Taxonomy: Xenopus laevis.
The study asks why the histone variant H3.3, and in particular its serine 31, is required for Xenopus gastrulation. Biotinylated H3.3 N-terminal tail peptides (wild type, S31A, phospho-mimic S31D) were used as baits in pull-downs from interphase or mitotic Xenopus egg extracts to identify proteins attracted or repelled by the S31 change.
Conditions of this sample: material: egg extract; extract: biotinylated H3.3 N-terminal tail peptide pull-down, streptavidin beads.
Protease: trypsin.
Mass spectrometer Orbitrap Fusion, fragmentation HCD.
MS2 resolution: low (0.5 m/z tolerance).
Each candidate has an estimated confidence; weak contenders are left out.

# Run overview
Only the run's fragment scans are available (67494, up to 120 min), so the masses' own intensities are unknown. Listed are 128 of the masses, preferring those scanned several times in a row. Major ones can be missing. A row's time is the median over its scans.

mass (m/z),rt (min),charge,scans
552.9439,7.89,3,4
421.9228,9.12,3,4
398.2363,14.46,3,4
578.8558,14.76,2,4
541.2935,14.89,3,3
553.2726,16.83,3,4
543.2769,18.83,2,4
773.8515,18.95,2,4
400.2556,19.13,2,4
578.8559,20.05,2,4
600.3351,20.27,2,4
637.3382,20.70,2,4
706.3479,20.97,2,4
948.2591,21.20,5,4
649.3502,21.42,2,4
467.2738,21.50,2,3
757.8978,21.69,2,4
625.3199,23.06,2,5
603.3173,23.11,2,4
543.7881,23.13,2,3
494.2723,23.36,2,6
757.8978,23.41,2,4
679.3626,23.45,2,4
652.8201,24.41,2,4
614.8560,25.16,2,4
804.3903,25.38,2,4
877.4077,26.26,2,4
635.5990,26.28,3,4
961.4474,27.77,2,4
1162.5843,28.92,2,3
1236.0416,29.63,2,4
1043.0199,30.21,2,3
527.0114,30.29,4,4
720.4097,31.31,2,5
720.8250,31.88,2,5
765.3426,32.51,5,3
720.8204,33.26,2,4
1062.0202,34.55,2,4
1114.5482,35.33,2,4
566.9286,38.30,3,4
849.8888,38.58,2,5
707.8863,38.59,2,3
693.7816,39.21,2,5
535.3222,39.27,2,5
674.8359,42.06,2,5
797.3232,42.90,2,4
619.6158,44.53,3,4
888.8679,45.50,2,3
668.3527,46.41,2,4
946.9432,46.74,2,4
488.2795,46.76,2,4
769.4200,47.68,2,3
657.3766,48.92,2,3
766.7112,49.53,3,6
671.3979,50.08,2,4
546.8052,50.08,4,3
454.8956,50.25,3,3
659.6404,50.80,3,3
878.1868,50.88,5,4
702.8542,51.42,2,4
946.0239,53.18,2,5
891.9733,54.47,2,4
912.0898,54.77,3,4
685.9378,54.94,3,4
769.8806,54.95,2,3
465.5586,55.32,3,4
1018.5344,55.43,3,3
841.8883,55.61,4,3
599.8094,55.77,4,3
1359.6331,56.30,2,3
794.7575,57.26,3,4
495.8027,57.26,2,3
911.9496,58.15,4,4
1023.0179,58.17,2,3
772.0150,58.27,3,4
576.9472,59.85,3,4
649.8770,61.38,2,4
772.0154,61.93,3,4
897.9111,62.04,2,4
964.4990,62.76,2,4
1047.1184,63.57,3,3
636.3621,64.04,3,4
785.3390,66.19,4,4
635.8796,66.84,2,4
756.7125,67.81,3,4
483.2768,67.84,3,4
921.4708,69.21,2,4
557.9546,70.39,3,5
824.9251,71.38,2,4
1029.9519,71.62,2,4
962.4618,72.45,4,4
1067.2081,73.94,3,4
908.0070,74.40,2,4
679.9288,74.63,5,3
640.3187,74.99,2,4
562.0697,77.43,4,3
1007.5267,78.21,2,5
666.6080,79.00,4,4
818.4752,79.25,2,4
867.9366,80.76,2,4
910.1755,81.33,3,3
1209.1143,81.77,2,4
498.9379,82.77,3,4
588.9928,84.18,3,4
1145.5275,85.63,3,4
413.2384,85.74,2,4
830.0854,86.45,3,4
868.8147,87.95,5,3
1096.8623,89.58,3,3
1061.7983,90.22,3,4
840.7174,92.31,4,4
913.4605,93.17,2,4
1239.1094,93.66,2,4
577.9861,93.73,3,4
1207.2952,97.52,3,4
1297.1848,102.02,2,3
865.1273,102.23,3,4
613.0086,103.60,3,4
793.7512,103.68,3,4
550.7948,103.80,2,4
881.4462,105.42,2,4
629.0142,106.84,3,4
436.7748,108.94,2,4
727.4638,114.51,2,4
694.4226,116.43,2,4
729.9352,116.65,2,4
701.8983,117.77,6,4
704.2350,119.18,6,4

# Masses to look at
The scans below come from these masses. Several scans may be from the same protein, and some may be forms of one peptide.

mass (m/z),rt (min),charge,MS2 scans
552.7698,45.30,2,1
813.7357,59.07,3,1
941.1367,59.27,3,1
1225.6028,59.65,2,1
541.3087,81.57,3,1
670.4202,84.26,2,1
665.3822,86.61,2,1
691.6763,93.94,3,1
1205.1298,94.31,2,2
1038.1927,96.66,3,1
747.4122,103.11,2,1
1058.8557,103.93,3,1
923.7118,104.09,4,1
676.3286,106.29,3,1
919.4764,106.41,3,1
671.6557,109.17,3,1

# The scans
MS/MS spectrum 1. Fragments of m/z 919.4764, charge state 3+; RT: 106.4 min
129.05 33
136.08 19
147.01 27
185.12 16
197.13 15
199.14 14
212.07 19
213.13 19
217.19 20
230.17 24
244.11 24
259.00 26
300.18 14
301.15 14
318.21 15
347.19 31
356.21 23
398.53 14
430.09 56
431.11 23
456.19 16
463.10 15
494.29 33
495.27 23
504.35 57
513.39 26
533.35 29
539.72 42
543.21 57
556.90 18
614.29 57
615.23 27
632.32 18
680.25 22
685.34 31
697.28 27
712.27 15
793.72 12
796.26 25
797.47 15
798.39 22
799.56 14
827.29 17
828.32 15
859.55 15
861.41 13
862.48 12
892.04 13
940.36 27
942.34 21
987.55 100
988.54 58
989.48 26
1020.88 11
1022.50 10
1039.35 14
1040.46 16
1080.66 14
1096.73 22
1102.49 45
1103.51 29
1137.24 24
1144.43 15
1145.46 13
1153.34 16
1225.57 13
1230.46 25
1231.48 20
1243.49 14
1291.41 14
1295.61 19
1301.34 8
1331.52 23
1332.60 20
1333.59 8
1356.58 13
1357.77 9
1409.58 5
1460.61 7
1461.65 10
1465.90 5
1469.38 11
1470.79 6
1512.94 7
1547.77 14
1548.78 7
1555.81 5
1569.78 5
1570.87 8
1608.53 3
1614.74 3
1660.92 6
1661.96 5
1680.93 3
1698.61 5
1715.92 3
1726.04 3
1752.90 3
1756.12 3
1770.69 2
Putative IDs:
#1 QLIDQVVQTALSETQDPEEVSVTVK, probability 99%
Peaks accounted for:
- 129.05: y1-H2O
- 147.01: y1
- 347.19: y3
- 494.29: y9(2+)
- 533.35: y5
- 614.29: y6-H2O
- 615.23: y6-H2O M+1
- 632.32: y6
- 680.25: b6-NH3
- 697.28: b6
- 796.26: b7
- 987.55: y9
- 988.54: y9 M+1
- 1102.49: y10
- 1103.51: y10 M+1
- 1144.43: y21(2+)
- 1230.46: y11
- 1231.48: y11 M+1
- 1331.52: y12
- 1332.60: y12 M+1
- 1460.61: y13
- 1547.77: y14
- 1548.78: y14 M+1
- 1660.92: y15
- 1661.96: y15 M+1
- 1752.90: b16-NH3

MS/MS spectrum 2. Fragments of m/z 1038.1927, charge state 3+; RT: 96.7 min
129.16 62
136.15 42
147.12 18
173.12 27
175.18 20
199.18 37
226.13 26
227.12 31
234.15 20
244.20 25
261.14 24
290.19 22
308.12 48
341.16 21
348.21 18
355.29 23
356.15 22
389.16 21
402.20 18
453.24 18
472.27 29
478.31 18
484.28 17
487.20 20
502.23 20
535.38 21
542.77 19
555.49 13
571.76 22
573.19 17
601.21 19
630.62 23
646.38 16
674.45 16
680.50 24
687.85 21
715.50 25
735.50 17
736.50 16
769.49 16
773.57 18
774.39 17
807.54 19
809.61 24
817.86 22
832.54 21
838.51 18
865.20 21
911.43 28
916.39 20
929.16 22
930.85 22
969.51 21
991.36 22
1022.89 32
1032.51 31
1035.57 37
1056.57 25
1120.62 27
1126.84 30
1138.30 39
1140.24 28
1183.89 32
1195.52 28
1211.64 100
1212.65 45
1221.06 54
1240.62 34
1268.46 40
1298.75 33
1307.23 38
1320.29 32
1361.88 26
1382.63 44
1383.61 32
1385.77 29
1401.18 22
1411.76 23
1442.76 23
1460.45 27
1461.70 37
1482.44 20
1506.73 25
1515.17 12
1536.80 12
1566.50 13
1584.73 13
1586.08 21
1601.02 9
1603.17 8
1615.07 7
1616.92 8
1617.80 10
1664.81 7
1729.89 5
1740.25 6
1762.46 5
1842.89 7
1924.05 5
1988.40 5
Putative IDs:
#1 LLEMNLIHAPQVADAILGNQMFTHYDR selected as M+2, probability 99%
Peaks accounted for:
- 136.15: Y immonium
- 175.18: y1
- 199.18: a2
- 227.12: b2
- 290.19: y2
- 453.24: y3
- 487.20: b4
- 573.19: y4-NH3 or a5
- 601.21: b5
- 680.50: b12(2+)
- 773.57: b14(2+)
- 838.51: y6
- 969.51: y7
- 1035.57: b9
- 1211.64: y9
- 1212.65: y9 M+1
- 1268.46: y10
- 1442.76: y25(2+)
- 1616.92: b15
- 1617.80: b15 M+1
- 1729.89: b16
- 1842.89: b17

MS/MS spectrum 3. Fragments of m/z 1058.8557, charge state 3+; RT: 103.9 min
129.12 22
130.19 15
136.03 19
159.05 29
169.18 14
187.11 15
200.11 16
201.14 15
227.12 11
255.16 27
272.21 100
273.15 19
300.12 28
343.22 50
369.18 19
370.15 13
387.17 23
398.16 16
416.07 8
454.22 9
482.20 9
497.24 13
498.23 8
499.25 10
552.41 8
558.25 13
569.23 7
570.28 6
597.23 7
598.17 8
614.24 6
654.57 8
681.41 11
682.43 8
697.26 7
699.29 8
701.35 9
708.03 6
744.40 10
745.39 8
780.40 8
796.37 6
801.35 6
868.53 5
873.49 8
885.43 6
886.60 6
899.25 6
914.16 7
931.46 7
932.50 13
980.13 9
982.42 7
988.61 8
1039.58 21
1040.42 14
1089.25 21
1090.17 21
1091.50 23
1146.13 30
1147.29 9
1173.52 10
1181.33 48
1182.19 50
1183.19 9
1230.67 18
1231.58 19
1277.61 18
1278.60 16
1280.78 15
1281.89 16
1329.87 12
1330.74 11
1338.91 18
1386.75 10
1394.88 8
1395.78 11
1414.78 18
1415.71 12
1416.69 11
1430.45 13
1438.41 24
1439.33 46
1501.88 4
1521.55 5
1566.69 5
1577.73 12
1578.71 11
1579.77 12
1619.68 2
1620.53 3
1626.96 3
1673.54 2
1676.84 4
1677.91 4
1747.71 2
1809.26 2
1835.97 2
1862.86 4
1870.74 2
Putative IDs:
#1 WISLNTVALVTDNAVYHWSMEGESQPVK, probability 99%
Peaks accounted for:
- 129.12: y1-H2O
- 136.03: Y immonium
- 159.05: W immonium
- 272.21: a2
- 300.12: b2
- 343.22: y3
- 369.18: b3-H2O
- 387.17: b3
- 454.22: y4-NH3
- 482.20: b4-H2O
- 558.25: y5
- 597.23: b5-NH3
- 614.24: b5
- 708.03: y12(2+)
- 744.40: y7
- 796.37: b7-H2O
- 868.53: b8-NH3
- 873.49: y8
- 885.43: b8
- 931.46: y16(2+)
- 980.13: y17-H2O(2+)
- 1039.58: y18(2+)
- 1089.25: y19(2+)
- 1091.50: y10
- 1181.33: y21(2+)
- 1230.67: y22(2+)
- 1277.61: y11
- 1278.60: y11 M+1
- 1394.88: y25(2+)
- 1414.78: y12
- 1415.71: y12 M+1
- 1438.41: y26(2+)
- 1577.73: y13
- 1578.71: y13 M+1
- 1676.84: y14
- 1677.91: y14 M+1
- 1747.71: y15

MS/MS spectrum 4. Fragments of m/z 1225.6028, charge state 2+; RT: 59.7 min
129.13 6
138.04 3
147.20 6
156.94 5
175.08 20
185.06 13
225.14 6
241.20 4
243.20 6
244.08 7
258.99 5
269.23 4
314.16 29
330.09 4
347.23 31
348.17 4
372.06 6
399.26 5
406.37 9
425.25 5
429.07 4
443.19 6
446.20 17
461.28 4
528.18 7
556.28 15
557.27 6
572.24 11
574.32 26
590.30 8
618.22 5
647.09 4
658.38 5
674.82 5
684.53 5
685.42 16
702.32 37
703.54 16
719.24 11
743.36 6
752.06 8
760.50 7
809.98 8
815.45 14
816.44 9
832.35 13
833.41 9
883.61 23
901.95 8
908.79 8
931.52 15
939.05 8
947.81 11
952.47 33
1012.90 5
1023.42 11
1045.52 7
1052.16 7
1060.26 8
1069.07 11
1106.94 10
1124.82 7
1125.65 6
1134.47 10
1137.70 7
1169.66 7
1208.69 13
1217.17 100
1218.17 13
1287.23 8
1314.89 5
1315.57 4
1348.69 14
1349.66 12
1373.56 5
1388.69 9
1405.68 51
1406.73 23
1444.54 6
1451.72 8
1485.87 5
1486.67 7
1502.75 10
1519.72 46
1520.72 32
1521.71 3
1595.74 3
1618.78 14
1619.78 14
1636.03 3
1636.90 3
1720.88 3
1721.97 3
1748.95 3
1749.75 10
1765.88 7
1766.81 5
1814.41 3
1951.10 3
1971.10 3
Putative IDs:
#1 LAELEEFVNGPNNAHIQQVGDR, probability 98%
Peaks accounted for:
- 175.08: y1
- 185.06: b2
- 314.16: b3
- 330.09: y3-NH3
- 347.23: y3
- 399.26: a4
- 446.20: y4
- 556.28: b5
- 574.32: y5
- 674.82: y12(2+)
- 685.42: b6
- 702.32: y6
- 760.50: y14(2+)
- 809.98: y15(2+)
- 815.45: y7
- 816.44: y7 M+1
- 832.35: b7
- 833.41: b7 M+1
- 883.61: y16(2+)
- 931.52: b8
- 939.05: b17(2+) or y17-H2O(2+)
- 947.81: y17(2+)
- 952.47: y8
- 1023.42: y9
- 1045.52: b9
- 1069.07: y19(2+)
- 1137.70: y10
- 1348.69: y12
- 1349.66: y12 M+1
- 1388.69: y13-NH3
- 1405.68: y13
- 1406.73: y13 M+1
- 1502.75: y14-NH3
- 1519.72: y14
- 1520.72: y14 M+1
- 1618.78: y15
- 1619.78: y15 M+1
- 1720.88: a16
- 1765.88: y16
- 1766.81: y16 M+1

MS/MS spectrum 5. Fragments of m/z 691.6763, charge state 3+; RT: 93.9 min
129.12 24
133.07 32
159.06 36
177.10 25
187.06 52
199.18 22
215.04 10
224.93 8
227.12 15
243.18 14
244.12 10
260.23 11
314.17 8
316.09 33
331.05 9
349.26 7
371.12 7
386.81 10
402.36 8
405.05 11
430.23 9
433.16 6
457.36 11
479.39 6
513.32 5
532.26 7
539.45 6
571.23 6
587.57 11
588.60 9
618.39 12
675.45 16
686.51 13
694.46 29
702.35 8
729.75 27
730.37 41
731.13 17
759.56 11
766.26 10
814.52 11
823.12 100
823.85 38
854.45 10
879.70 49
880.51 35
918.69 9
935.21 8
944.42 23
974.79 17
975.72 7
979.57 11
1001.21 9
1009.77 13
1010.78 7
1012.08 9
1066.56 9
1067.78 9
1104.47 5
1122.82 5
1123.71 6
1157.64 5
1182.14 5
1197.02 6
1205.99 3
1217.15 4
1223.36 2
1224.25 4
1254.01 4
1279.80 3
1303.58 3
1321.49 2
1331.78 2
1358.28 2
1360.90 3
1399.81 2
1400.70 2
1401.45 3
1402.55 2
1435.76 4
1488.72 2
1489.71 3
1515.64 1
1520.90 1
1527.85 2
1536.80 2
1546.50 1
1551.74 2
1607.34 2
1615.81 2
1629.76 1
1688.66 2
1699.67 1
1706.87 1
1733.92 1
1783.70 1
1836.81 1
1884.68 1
Putative IDs:
#1 DAELWANVLEENNPFRR, probability 99%
Peaks accounted for:
- 159.06: W immonium
- 187.06: b2
- 314.17: y2-NH3
- 316.09: b3
- 331.05: y2
- 402.36: y6(2+)
- 571.23: b10(2+)
- 686.51: b6
- 694.46: y11(2+)
- 730.37: y12(2+)
- 823.12: y13(2+)
- 879.70: y14(2+)
- 944.42: y15(2+)
- 979.57: y16(2+)
- 1157.64: y9-NH3

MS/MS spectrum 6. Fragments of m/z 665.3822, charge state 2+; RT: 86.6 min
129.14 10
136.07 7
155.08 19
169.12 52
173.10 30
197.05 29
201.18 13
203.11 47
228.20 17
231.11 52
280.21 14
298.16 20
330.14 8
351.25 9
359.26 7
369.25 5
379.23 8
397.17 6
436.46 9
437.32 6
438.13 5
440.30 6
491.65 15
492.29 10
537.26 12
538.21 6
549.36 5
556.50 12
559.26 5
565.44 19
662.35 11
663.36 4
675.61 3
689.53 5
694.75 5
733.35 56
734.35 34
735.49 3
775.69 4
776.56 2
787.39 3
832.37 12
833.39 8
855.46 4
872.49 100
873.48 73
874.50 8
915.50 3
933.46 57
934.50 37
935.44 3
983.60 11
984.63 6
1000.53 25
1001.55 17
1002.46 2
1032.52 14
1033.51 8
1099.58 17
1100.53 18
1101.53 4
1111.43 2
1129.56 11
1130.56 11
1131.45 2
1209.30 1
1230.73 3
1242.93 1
Putative IDs:
#1 SLPVTVPVWGFK, probability 99%
Peaks accounted for:
- 129.14: y1-H2O
- 173.10: a2
- 201.18: b2
- 280.21: b3-H2O
- 298.16: b3
- 351.25: y3
- 369.25: a4
- 379.23: b4-H2O
- 397.17: b4
- 537.26: y4
- 556.50: y10-H2O(2+)
- 565.44: y10(2+)
- 733.35: y6
- 734.35: y6 M+1
- 832.37: y7
- 833.39: y7 M+1
- 915.50: y8-H2O
- 933.46: y8
- 934.50: y8 M+1
- 1032.52: y9
- 1033.51: y9 M+1
- 1129.56: y10

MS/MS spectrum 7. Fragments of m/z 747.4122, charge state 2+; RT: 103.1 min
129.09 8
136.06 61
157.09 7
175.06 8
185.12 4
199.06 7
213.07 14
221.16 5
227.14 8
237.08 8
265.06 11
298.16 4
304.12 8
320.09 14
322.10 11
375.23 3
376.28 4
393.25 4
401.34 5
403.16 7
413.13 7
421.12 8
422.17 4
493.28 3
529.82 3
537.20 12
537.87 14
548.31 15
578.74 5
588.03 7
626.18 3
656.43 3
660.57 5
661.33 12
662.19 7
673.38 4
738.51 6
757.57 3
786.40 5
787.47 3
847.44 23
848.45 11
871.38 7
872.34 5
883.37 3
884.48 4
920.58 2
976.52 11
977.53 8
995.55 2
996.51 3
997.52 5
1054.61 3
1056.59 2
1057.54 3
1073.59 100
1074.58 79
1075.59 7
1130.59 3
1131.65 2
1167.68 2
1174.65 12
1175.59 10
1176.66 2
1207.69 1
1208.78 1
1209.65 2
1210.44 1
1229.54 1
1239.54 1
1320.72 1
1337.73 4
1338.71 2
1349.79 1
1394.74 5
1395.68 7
Putative IDs:
#1 VGYTPEWIFLLR, probability 99%
Peaks accounted for:
- 129.09: a2
- 136.06: Y immonium
- 175.06: y1
- 320.09: b3
- 393.25: a4
- 401.34: y3
- 403.16: b4-H2O
- 421.12: b4
- 537.20: y8(2+)
- 548.31: y4
- 588.03: y9(2+)
- 661.33: y5
- 662.19: y5 M+1
- 738.51: p-H2O(2+)
- 847.44: y6
- 848.45: y6 M+1
- 976.52: y7
- 977.53: y7 M+1
- 1056.59: y8-NH3
- 1073.59: y8
- 1074.58: y8 M+1
- 1174.65: y9
- 1175.59: y9 M+1
- 1337.73: y10
- 1338.71: y10 M+1
- 1394.74: y11

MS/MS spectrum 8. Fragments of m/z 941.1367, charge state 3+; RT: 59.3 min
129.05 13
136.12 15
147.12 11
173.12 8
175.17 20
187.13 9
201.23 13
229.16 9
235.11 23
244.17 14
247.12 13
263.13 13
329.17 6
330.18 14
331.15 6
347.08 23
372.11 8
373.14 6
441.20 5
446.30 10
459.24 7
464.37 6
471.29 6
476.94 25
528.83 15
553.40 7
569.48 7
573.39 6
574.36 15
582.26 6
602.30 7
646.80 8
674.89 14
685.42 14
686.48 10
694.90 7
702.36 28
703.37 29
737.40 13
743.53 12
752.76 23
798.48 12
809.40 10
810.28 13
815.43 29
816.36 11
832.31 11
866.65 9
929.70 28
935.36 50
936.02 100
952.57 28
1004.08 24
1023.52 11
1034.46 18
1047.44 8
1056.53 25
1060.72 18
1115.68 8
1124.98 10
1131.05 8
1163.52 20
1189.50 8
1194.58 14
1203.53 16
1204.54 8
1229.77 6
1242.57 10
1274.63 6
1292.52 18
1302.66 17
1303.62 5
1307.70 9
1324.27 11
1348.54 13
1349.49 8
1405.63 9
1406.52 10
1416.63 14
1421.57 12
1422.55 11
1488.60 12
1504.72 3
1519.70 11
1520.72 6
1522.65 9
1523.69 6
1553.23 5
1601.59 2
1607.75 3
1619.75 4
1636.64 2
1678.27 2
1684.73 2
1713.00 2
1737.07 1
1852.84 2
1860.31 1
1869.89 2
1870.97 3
Against scan 4, the neutral mass is about 371.20 Da heavier. The peaks in common include that scan's y7, y8, y9, y12, y12(2+), y13, y14 and y15(2+). Shifted by that mass: scan 4's b3 to 685.42 (b6 here), b6 to 1056.53 (b9 here), b7 to 1203.53 (b10 here), b8 to 1302.66 (b11 here), b9 to 1416.63 (b12 here).
Putative IDs:
#1 TNRLAELEEFVNGPNNAHIQQVGDR, probability 99%
Peaks accounted for:
- 175.17: y1
- 329.17: y3-H2O
- 330.18: y3-NH3
- 347.08: y3
- 372.11: b3
- 446.30: y4
- 464.37: b8(2+)
- 476.94: y8(2+)
- 528.83: b9(2+)
- 569.48: y10(2+)
- 574.36: y5
- 602.30: b10(2+)
- 674.89: y12(2+)
- 685.42: b6
- 702.36: y6
- 703.37: y13(2+)
- 737.40: b13(2+)
- 798.48: b7
- 810.28: y15(2+)
- 815.43: y7
- 816.36: y7 M+1
- 952.57: y8
- 1023.52: y9
- 1056.53: b9
- 1060.72: b19(2+)
- 1115.68: b20-H2O(2+)
- 1203.53: b10
- 1204.54: b10 M+1
- 1274.63: a11
- 1302.66: b11
- 1324.27: b24(2+)
- 1348.54: y12
- 1349.49: y12 M+1
- 1405.63: y13
- 1406.52: y13 M+1
- 1416.63: b12
- 1519.70: y14
- 1520.72: y14 M+1
- 1684.73: b15
- 1852.84: b17-NH3
- 1869.89: b17
- 1870.97: b17 M+1

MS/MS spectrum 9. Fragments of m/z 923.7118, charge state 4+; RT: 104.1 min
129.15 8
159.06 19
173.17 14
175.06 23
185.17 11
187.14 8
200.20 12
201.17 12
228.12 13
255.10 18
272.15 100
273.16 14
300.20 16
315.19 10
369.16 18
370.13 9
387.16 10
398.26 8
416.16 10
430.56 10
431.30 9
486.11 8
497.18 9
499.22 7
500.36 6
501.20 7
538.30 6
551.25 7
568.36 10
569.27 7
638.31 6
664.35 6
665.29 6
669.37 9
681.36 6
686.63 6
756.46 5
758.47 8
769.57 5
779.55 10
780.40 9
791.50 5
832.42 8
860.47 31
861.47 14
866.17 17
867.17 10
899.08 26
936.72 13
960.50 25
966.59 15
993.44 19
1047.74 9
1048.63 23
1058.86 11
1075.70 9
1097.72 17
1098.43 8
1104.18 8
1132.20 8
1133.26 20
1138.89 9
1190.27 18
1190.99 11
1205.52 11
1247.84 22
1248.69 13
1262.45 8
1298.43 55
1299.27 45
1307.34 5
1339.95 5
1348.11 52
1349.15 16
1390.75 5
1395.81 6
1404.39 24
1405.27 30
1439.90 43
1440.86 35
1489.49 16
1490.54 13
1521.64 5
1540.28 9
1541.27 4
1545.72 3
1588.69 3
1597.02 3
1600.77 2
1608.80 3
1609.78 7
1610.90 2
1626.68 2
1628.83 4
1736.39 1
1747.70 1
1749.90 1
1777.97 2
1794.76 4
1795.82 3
Relative to scan 3, the neutral mass is about 517.27 Da heavier. Shared peaks include scan 3's b2 and b3. Moved by the same mass: scan 3's y3 to 860.47 (y7 here), y5 to 1075.70 (y9 here), y8 to 1390.75 (y12 here), y10 to 1608.80 (y14 here), y11 to 1794.76 (y15 here).
Putative IDs:
#1 WISLNTVALVTDNAVYHWSMEGESQPVKVFDR, probability 99%
Peaks accounted for:
- 159.06: W immonium
- 175.06: y1
- 272.15: a2
- 300.20: b2
- 369.16: b3-H2O
- 387.16: b3
- 538.30: y9(2+)
- 664.35: y5
- 832.42: y21(3+)
- 860.47: y7
- 861.47: y7 M+1
- 899.08: y23(3+)
- 936.72: y24(3+)
- 960.50: y25(3+)
- 966.59: y16(2+)
- 993.44: y26(3+)
- 1075.70: y9
- 1097.72: b10 or y18(2+)
- 1133.26: y19(2+)
- 1190.27: y20(2+)
- 1247.84: y21(2+)
- 1298.43: y22(2+)
- 1348.11: y23(2+)
- 1390.75: y12
- 1404.39: y24(2+)
- 1439.90: y25(2+)
- 1489.49: y26(2+)
- 1521.64: y13
- 1597.02: y28(2+)
- 1608.80: y14
- 1794.76: y15
- 1795.82: y15 M+1

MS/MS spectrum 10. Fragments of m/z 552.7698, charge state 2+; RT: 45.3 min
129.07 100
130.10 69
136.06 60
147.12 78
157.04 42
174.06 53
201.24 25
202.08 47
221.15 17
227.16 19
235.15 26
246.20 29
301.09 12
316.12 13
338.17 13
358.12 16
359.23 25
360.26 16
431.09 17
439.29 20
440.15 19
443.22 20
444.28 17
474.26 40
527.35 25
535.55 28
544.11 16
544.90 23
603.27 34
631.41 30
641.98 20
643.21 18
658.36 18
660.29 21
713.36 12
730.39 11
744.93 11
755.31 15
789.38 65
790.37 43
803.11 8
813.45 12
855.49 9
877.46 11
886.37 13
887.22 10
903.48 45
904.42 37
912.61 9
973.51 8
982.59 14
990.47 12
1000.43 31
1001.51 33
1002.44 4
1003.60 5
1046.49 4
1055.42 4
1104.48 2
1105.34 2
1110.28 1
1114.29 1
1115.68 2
Putative IDs:
#1 NSNWEDLVK, probability 99%
Peaks accounted for:
- 129.07: y1-H2O
- 147.12: y1
- 174.06: a2
- 202.08: b2
- 246.20: y2
- 316.12: b3
- 359.23: y3
- 474.26: y4
- 603.27: y5
- 789.38: y6
- 903.48: y7
- 973.51: y8-NH3
- 990.47: y8

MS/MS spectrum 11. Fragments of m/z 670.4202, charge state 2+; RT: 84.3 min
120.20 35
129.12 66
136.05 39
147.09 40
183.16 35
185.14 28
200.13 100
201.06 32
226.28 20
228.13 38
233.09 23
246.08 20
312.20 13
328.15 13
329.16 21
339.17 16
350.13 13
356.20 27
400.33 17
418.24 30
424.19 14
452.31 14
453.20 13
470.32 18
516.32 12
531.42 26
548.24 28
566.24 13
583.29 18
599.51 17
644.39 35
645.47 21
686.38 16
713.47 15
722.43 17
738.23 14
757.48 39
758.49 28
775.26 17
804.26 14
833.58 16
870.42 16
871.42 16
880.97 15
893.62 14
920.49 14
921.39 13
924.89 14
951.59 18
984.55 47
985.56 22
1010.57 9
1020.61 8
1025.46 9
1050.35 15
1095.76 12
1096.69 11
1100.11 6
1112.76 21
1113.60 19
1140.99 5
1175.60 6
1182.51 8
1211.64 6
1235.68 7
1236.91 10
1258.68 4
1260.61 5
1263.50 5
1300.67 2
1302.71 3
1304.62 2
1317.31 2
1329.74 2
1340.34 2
Putative IDs:
#1 NLQNLLILTAVK, probability 99%
Peaks accounted for:
- 129.12: y1-H2O
- 147.09: y1
- 200.13: a2
- 228.13: b2
- 246.08: y2
- 328.15: a3
- 339.17: b3-NH3
- 356.20: b3
- 400.33: y4-H2O
- 418.24: y4
- 470.32: b4
- 531.42: y5
- 566.24: b5-NH3
- 583.29: b5
- 644.39: y6
- 757.48: y7
- 984.55: y9
- 985.56: y9 M+1
- 1112.76: y10
- 1175.60: b11-H2O

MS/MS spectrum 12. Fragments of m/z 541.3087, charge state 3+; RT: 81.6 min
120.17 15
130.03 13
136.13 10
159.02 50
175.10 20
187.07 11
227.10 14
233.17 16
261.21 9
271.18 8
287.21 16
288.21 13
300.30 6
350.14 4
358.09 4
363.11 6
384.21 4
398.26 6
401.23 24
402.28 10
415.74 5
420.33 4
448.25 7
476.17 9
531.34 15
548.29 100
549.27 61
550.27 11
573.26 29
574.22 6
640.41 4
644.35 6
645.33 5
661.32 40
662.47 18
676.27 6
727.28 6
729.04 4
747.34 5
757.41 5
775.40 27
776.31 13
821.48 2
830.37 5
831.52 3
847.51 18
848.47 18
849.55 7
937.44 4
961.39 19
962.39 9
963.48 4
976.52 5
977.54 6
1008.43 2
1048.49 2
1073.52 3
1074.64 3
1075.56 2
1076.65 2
Compared with scan 7, the neutral mass is about 128.09 Da heavier. Shared peaks include that scan's y1, y3, y4, y5, y6, y7 and y8. Shifted by that mass: scan 7's b3 to 448.25 (b4 here).
Putative IDs:
#1 KVGYTPEWIFLLR, probability 99%
Peaks accounted for:
- 120.17: F immonium
- 136.13: Y immonium
- 159.02: W immonium
- 175.10: y1
- 271.18: y2-NH3
- 288.21: y2
- 384.21: y3-NH3
- 401.23: y3
- 448.25: b4
- 531.34: y4-NH3 or b5-H2O
- 548.29: y4
- 644.35: y5-NH3
- 661.32: y5
- 662.47: y5 M+1
- 747.34: y12(2+)
- 757.41: b7-H2O
- 775.40: b7
- 776.31: b7 M+1
- 847.51: y6
- 961.39: b8
- 962.39: b8 M+1
- 976.52: y7
- 1073.52: y8
- 1074.64: b9
- 1075.56: b9 M+1

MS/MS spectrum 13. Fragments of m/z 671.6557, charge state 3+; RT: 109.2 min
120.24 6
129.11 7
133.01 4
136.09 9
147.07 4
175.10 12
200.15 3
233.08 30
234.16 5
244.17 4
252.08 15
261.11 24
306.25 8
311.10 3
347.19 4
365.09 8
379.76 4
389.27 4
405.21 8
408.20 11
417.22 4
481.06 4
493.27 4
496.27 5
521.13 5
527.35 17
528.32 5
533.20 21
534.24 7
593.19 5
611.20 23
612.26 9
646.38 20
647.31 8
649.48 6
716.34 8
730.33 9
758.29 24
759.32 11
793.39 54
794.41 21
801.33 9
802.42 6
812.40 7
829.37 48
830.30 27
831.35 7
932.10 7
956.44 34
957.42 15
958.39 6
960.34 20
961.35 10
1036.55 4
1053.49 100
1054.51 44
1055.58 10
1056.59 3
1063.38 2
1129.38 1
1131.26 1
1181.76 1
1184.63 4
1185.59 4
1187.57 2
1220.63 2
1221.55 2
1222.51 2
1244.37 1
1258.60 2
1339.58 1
Putative IDs:
#1 HNIMDFAMPYFIQVMR, probability 99%
Peaks accounted for:
- 136.09: Y immonium
- 175.10: y1
- 252.08: b2
- 347.19: b3-H2O
- 365.09: b3
- 379.76: b6(2+)
- 405.21: y3
- 496.27: b4
- 527.35: y8(2+)
- 533.20: y4
- 534.24: y4 M+1
- 593.19: b5-H2O
- 611.20: b5
- 612.26: b5 M+1
- 646.38: y5
- 647.31: y5 M+1
- 730.33: a6
- 758.29: b6
- 793.39: y6
- 794.41: y6 M+1
- 801.33: a7
- 829.37: b7
- 830.30: b7 M+1
- 956.44: y7
- 957.42: y7 M+1
- 960.34: b8
- 961.35: b8 M+1
- 1036.55: y8-NH3
- 1053.49: y8
- 1054.51: y8 M+1
- 1184.63: y9

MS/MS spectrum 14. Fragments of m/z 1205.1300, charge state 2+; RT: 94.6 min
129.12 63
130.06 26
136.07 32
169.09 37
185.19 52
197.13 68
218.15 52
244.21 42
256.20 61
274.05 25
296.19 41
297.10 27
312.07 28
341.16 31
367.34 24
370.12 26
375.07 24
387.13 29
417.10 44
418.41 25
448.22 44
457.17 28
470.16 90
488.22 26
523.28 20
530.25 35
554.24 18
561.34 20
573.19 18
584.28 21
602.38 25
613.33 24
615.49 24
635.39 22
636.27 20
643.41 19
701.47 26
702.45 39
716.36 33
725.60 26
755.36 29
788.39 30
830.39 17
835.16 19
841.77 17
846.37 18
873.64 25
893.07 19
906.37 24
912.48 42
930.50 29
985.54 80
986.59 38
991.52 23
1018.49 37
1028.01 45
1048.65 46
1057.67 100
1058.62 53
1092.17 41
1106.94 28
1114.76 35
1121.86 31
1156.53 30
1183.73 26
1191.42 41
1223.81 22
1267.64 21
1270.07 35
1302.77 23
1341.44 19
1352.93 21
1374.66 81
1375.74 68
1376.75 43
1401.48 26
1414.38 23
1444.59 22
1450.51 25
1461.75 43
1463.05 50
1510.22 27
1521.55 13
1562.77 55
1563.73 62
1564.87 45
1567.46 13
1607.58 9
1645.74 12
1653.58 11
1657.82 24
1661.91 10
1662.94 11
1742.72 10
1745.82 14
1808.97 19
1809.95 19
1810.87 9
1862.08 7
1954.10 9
Putative IDs:
#1 ISADTIFVTSPYEPTSGILGVNK, probability 99%
Peaks accounted for:
- 129.12: y1-H2O
- 136.07: Y immonium
- 244.21: a3
- 370.12: b4-NH3
- 387.13: b4
- 417.10: y4
- 470.16: b5-H2O
- 488.22: b5
- 530.25: y5
- 584.28: b6-NH3
- 643.41: y6
- 830.39: b8-NH3
- 930.50: b9-H2O
- 985.54: y10
- 986.59: y10 M+1
- 1114.76: y11
- 1267.64: a12
- 1374.66: y13
- 1375.74: y13 M+1
- 1461.75: y14
- 1562.77: y15
- 1563.73: y15 M+1
- 1661.91: y16
- 1662.94: y16 M+1
- 1808.97: y17
- 1809.95: y17 M+1
- 1862.08: b18-H2O

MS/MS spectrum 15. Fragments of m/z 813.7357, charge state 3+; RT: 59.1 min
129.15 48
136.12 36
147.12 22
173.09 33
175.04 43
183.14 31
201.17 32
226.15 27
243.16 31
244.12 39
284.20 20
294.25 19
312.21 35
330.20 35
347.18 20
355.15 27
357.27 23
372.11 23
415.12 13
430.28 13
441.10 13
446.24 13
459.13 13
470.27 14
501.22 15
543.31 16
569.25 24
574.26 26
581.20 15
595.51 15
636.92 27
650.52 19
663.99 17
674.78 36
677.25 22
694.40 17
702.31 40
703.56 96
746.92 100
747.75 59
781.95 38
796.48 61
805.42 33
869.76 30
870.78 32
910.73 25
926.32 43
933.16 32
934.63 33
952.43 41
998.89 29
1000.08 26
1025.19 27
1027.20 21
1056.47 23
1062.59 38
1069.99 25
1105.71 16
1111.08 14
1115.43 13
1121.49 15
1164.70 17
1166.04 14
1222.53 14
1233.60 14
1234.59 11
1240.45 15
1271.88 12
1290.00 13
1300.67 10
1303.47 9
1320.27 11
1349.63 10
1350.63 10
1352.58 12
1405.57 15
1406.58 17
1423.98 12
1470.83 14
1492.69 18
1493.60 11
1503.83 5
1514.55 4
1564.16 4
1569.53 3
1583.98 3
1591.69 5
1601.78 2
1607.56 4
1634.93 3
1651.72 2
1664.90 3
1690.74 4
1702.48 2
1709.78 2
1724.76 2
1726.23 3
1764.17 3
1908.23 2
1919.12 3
Putative IDs:
#1 LSELEEFVSGPNNAHIQQVGDR, probability 99%
Peaks accounted for:
- 173.09: a2
- 175.04: y1
- 183.14: b2-H2O
- 201.17: b2
- 312.21: b3-H2O
- 330.20: b3
- 347.18: y3
- 446.24: y4
- 569.25: y10(2+)
- 574.26: y5
- 674.78: y12(2+)
- 694.40: y13-H2O(2+)
- 702.31: y6
- 703.56: y13(2+)
- 746.92: y14(2+)
- 796.48: y15(2+)
- 869.76: b16(2+) or y16(2+)
- 933.16: b17(2+)
- 934.63: y17(2+)
- 952.43: y8
- 998.89: y18(2+)
- 1111.08: y20-H2O(2+)
- 1233.60: y11-H2O
- 1234.59: y11-H2O M+1
- 1405.57: y13
- 1492.69: y14
- 1493.60: y14 M+1
- 1591.69: y15
- 1607.56: b15-NH3

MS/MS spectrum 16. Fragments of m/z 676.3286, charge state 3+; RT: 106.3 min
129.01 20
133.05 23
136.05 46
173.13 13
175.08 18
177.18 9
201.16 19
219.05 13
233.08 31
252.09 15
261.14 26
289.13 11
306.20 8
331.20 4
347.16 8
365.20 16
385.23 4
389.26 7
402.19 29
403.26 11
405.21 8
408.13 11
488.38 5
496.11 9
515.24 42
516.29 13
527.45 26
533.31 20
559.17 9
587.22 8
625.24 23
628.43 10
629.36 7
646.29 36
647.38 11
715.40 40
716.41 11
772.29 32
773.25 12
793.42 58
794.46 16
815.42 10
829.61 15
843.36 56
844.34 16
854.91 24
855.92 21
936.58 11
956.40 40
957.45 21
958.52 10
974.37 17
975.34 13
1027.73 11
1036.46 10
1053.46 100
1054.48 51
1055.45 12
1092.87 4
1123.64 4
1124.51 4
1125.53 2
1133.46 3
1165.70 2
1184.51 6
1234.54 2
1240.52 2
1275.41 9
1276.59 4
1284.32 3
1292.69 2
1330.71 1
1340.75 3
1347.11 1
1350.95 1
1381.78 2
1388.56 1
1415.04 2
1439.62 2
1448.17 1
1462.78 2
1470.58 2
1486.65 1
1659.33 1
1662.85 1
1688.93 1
Putative IDs:
#1 HNIMEFAMPYFIQVMR, probability 99%
Peaks accounted for:
- 136.05: Y immonium
- 175.08: y1
- 252.09: b2
- 289.13: y2-NH3
- 306.20: y2
- 347.16: b3-H2O
- 365.20: b3
- 405.21: y3
- 496.11: b4
- 515.24: y4-H2O
- 516.29: y4-H2O M+1
- 527.45: y8(2+) or b9-H2O(2+)
- 533.31: y4
- 625.24: b5
- 628.43: y10(2+)
- 646.29: y5
- 647.38: y5 M+1
- 772.29: b6
- 773.25: b6 M+1
- 793.42: y6
- 794.46: y6 M+1
- 843.36: b7
- 844.34: b7 M+1
- 936.58: y15-H2O(2+)
- 956.40: y7
- 957.45: y7 M+1
- 974.37: b8
- 975.34: b8 M+1
- 1036.46: y8-NH3
- 1053.46: y8
- 1054.48: y8 M+1
- 1184.51: y9
- 1234.54: b10

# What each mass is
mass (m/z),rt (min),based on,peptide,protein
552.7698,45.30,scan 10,NSNWEDLVK,a variant or close relative of cltc.S
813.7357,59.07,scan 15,LSELEEFVSGPNNAHIQQVGDR,a variant or close relative of cltc.S
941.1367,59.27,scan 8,TNRLAELEEFVNGPNNAHIQQVGDR,cltc.S
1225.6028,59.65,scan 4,LAELEEFVNGPNNAHIQQVGDR,cltc.S
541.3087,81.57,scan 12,KVGYTPEWIFLLR,a variant or close relative of cltc.S
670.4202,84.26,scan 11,NLQNLLILTAVK,a variant or close relative of cltc.S
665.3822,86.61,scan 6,SLPVTVPVWGFK,akt1s1.L
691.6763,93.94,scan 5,DAELWANVLEENNPFRR,a variant or close relative of cltc.S
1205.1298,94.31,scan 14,ISADTIFVTSPYEPTSGILGVNK,a variant or close relative of cltc.S
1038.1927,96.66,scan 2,LLEMNLIHAPQVADAILGNQMFTHYDR selected as M+2,a variant or close relative of cltc.S
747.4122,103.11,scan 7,VGYTPEWIFLLR,a variant or close relative of cltc.S
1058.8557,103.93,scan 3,WISLNTVALVTDNAVYHWSMEGESQPVK,cltc.S
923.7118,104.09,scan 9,WISLNTVALVTDNAVYHWSMEGESQPVKVFDR,cltc.S
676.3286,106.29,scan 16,HNIMEFAMPYFIQVMR,a variant or close relative of cltc.S
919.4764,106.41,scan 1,QLIDQVVQTALSETQDPEEVSVTVK,a variant or close relative of cltc.S
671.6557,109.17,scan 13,HNIMDFAMPYFIQVMR,cltc.S

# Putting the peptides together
- Scans 1, 2, 3, 4, 5, 7, 8, 9, 10, 11, 12, 13, 14, 15 and 16: 15 peptides of Clathrin heavy chain (cltc.S, A0A8J1MF51) or of its close relatives.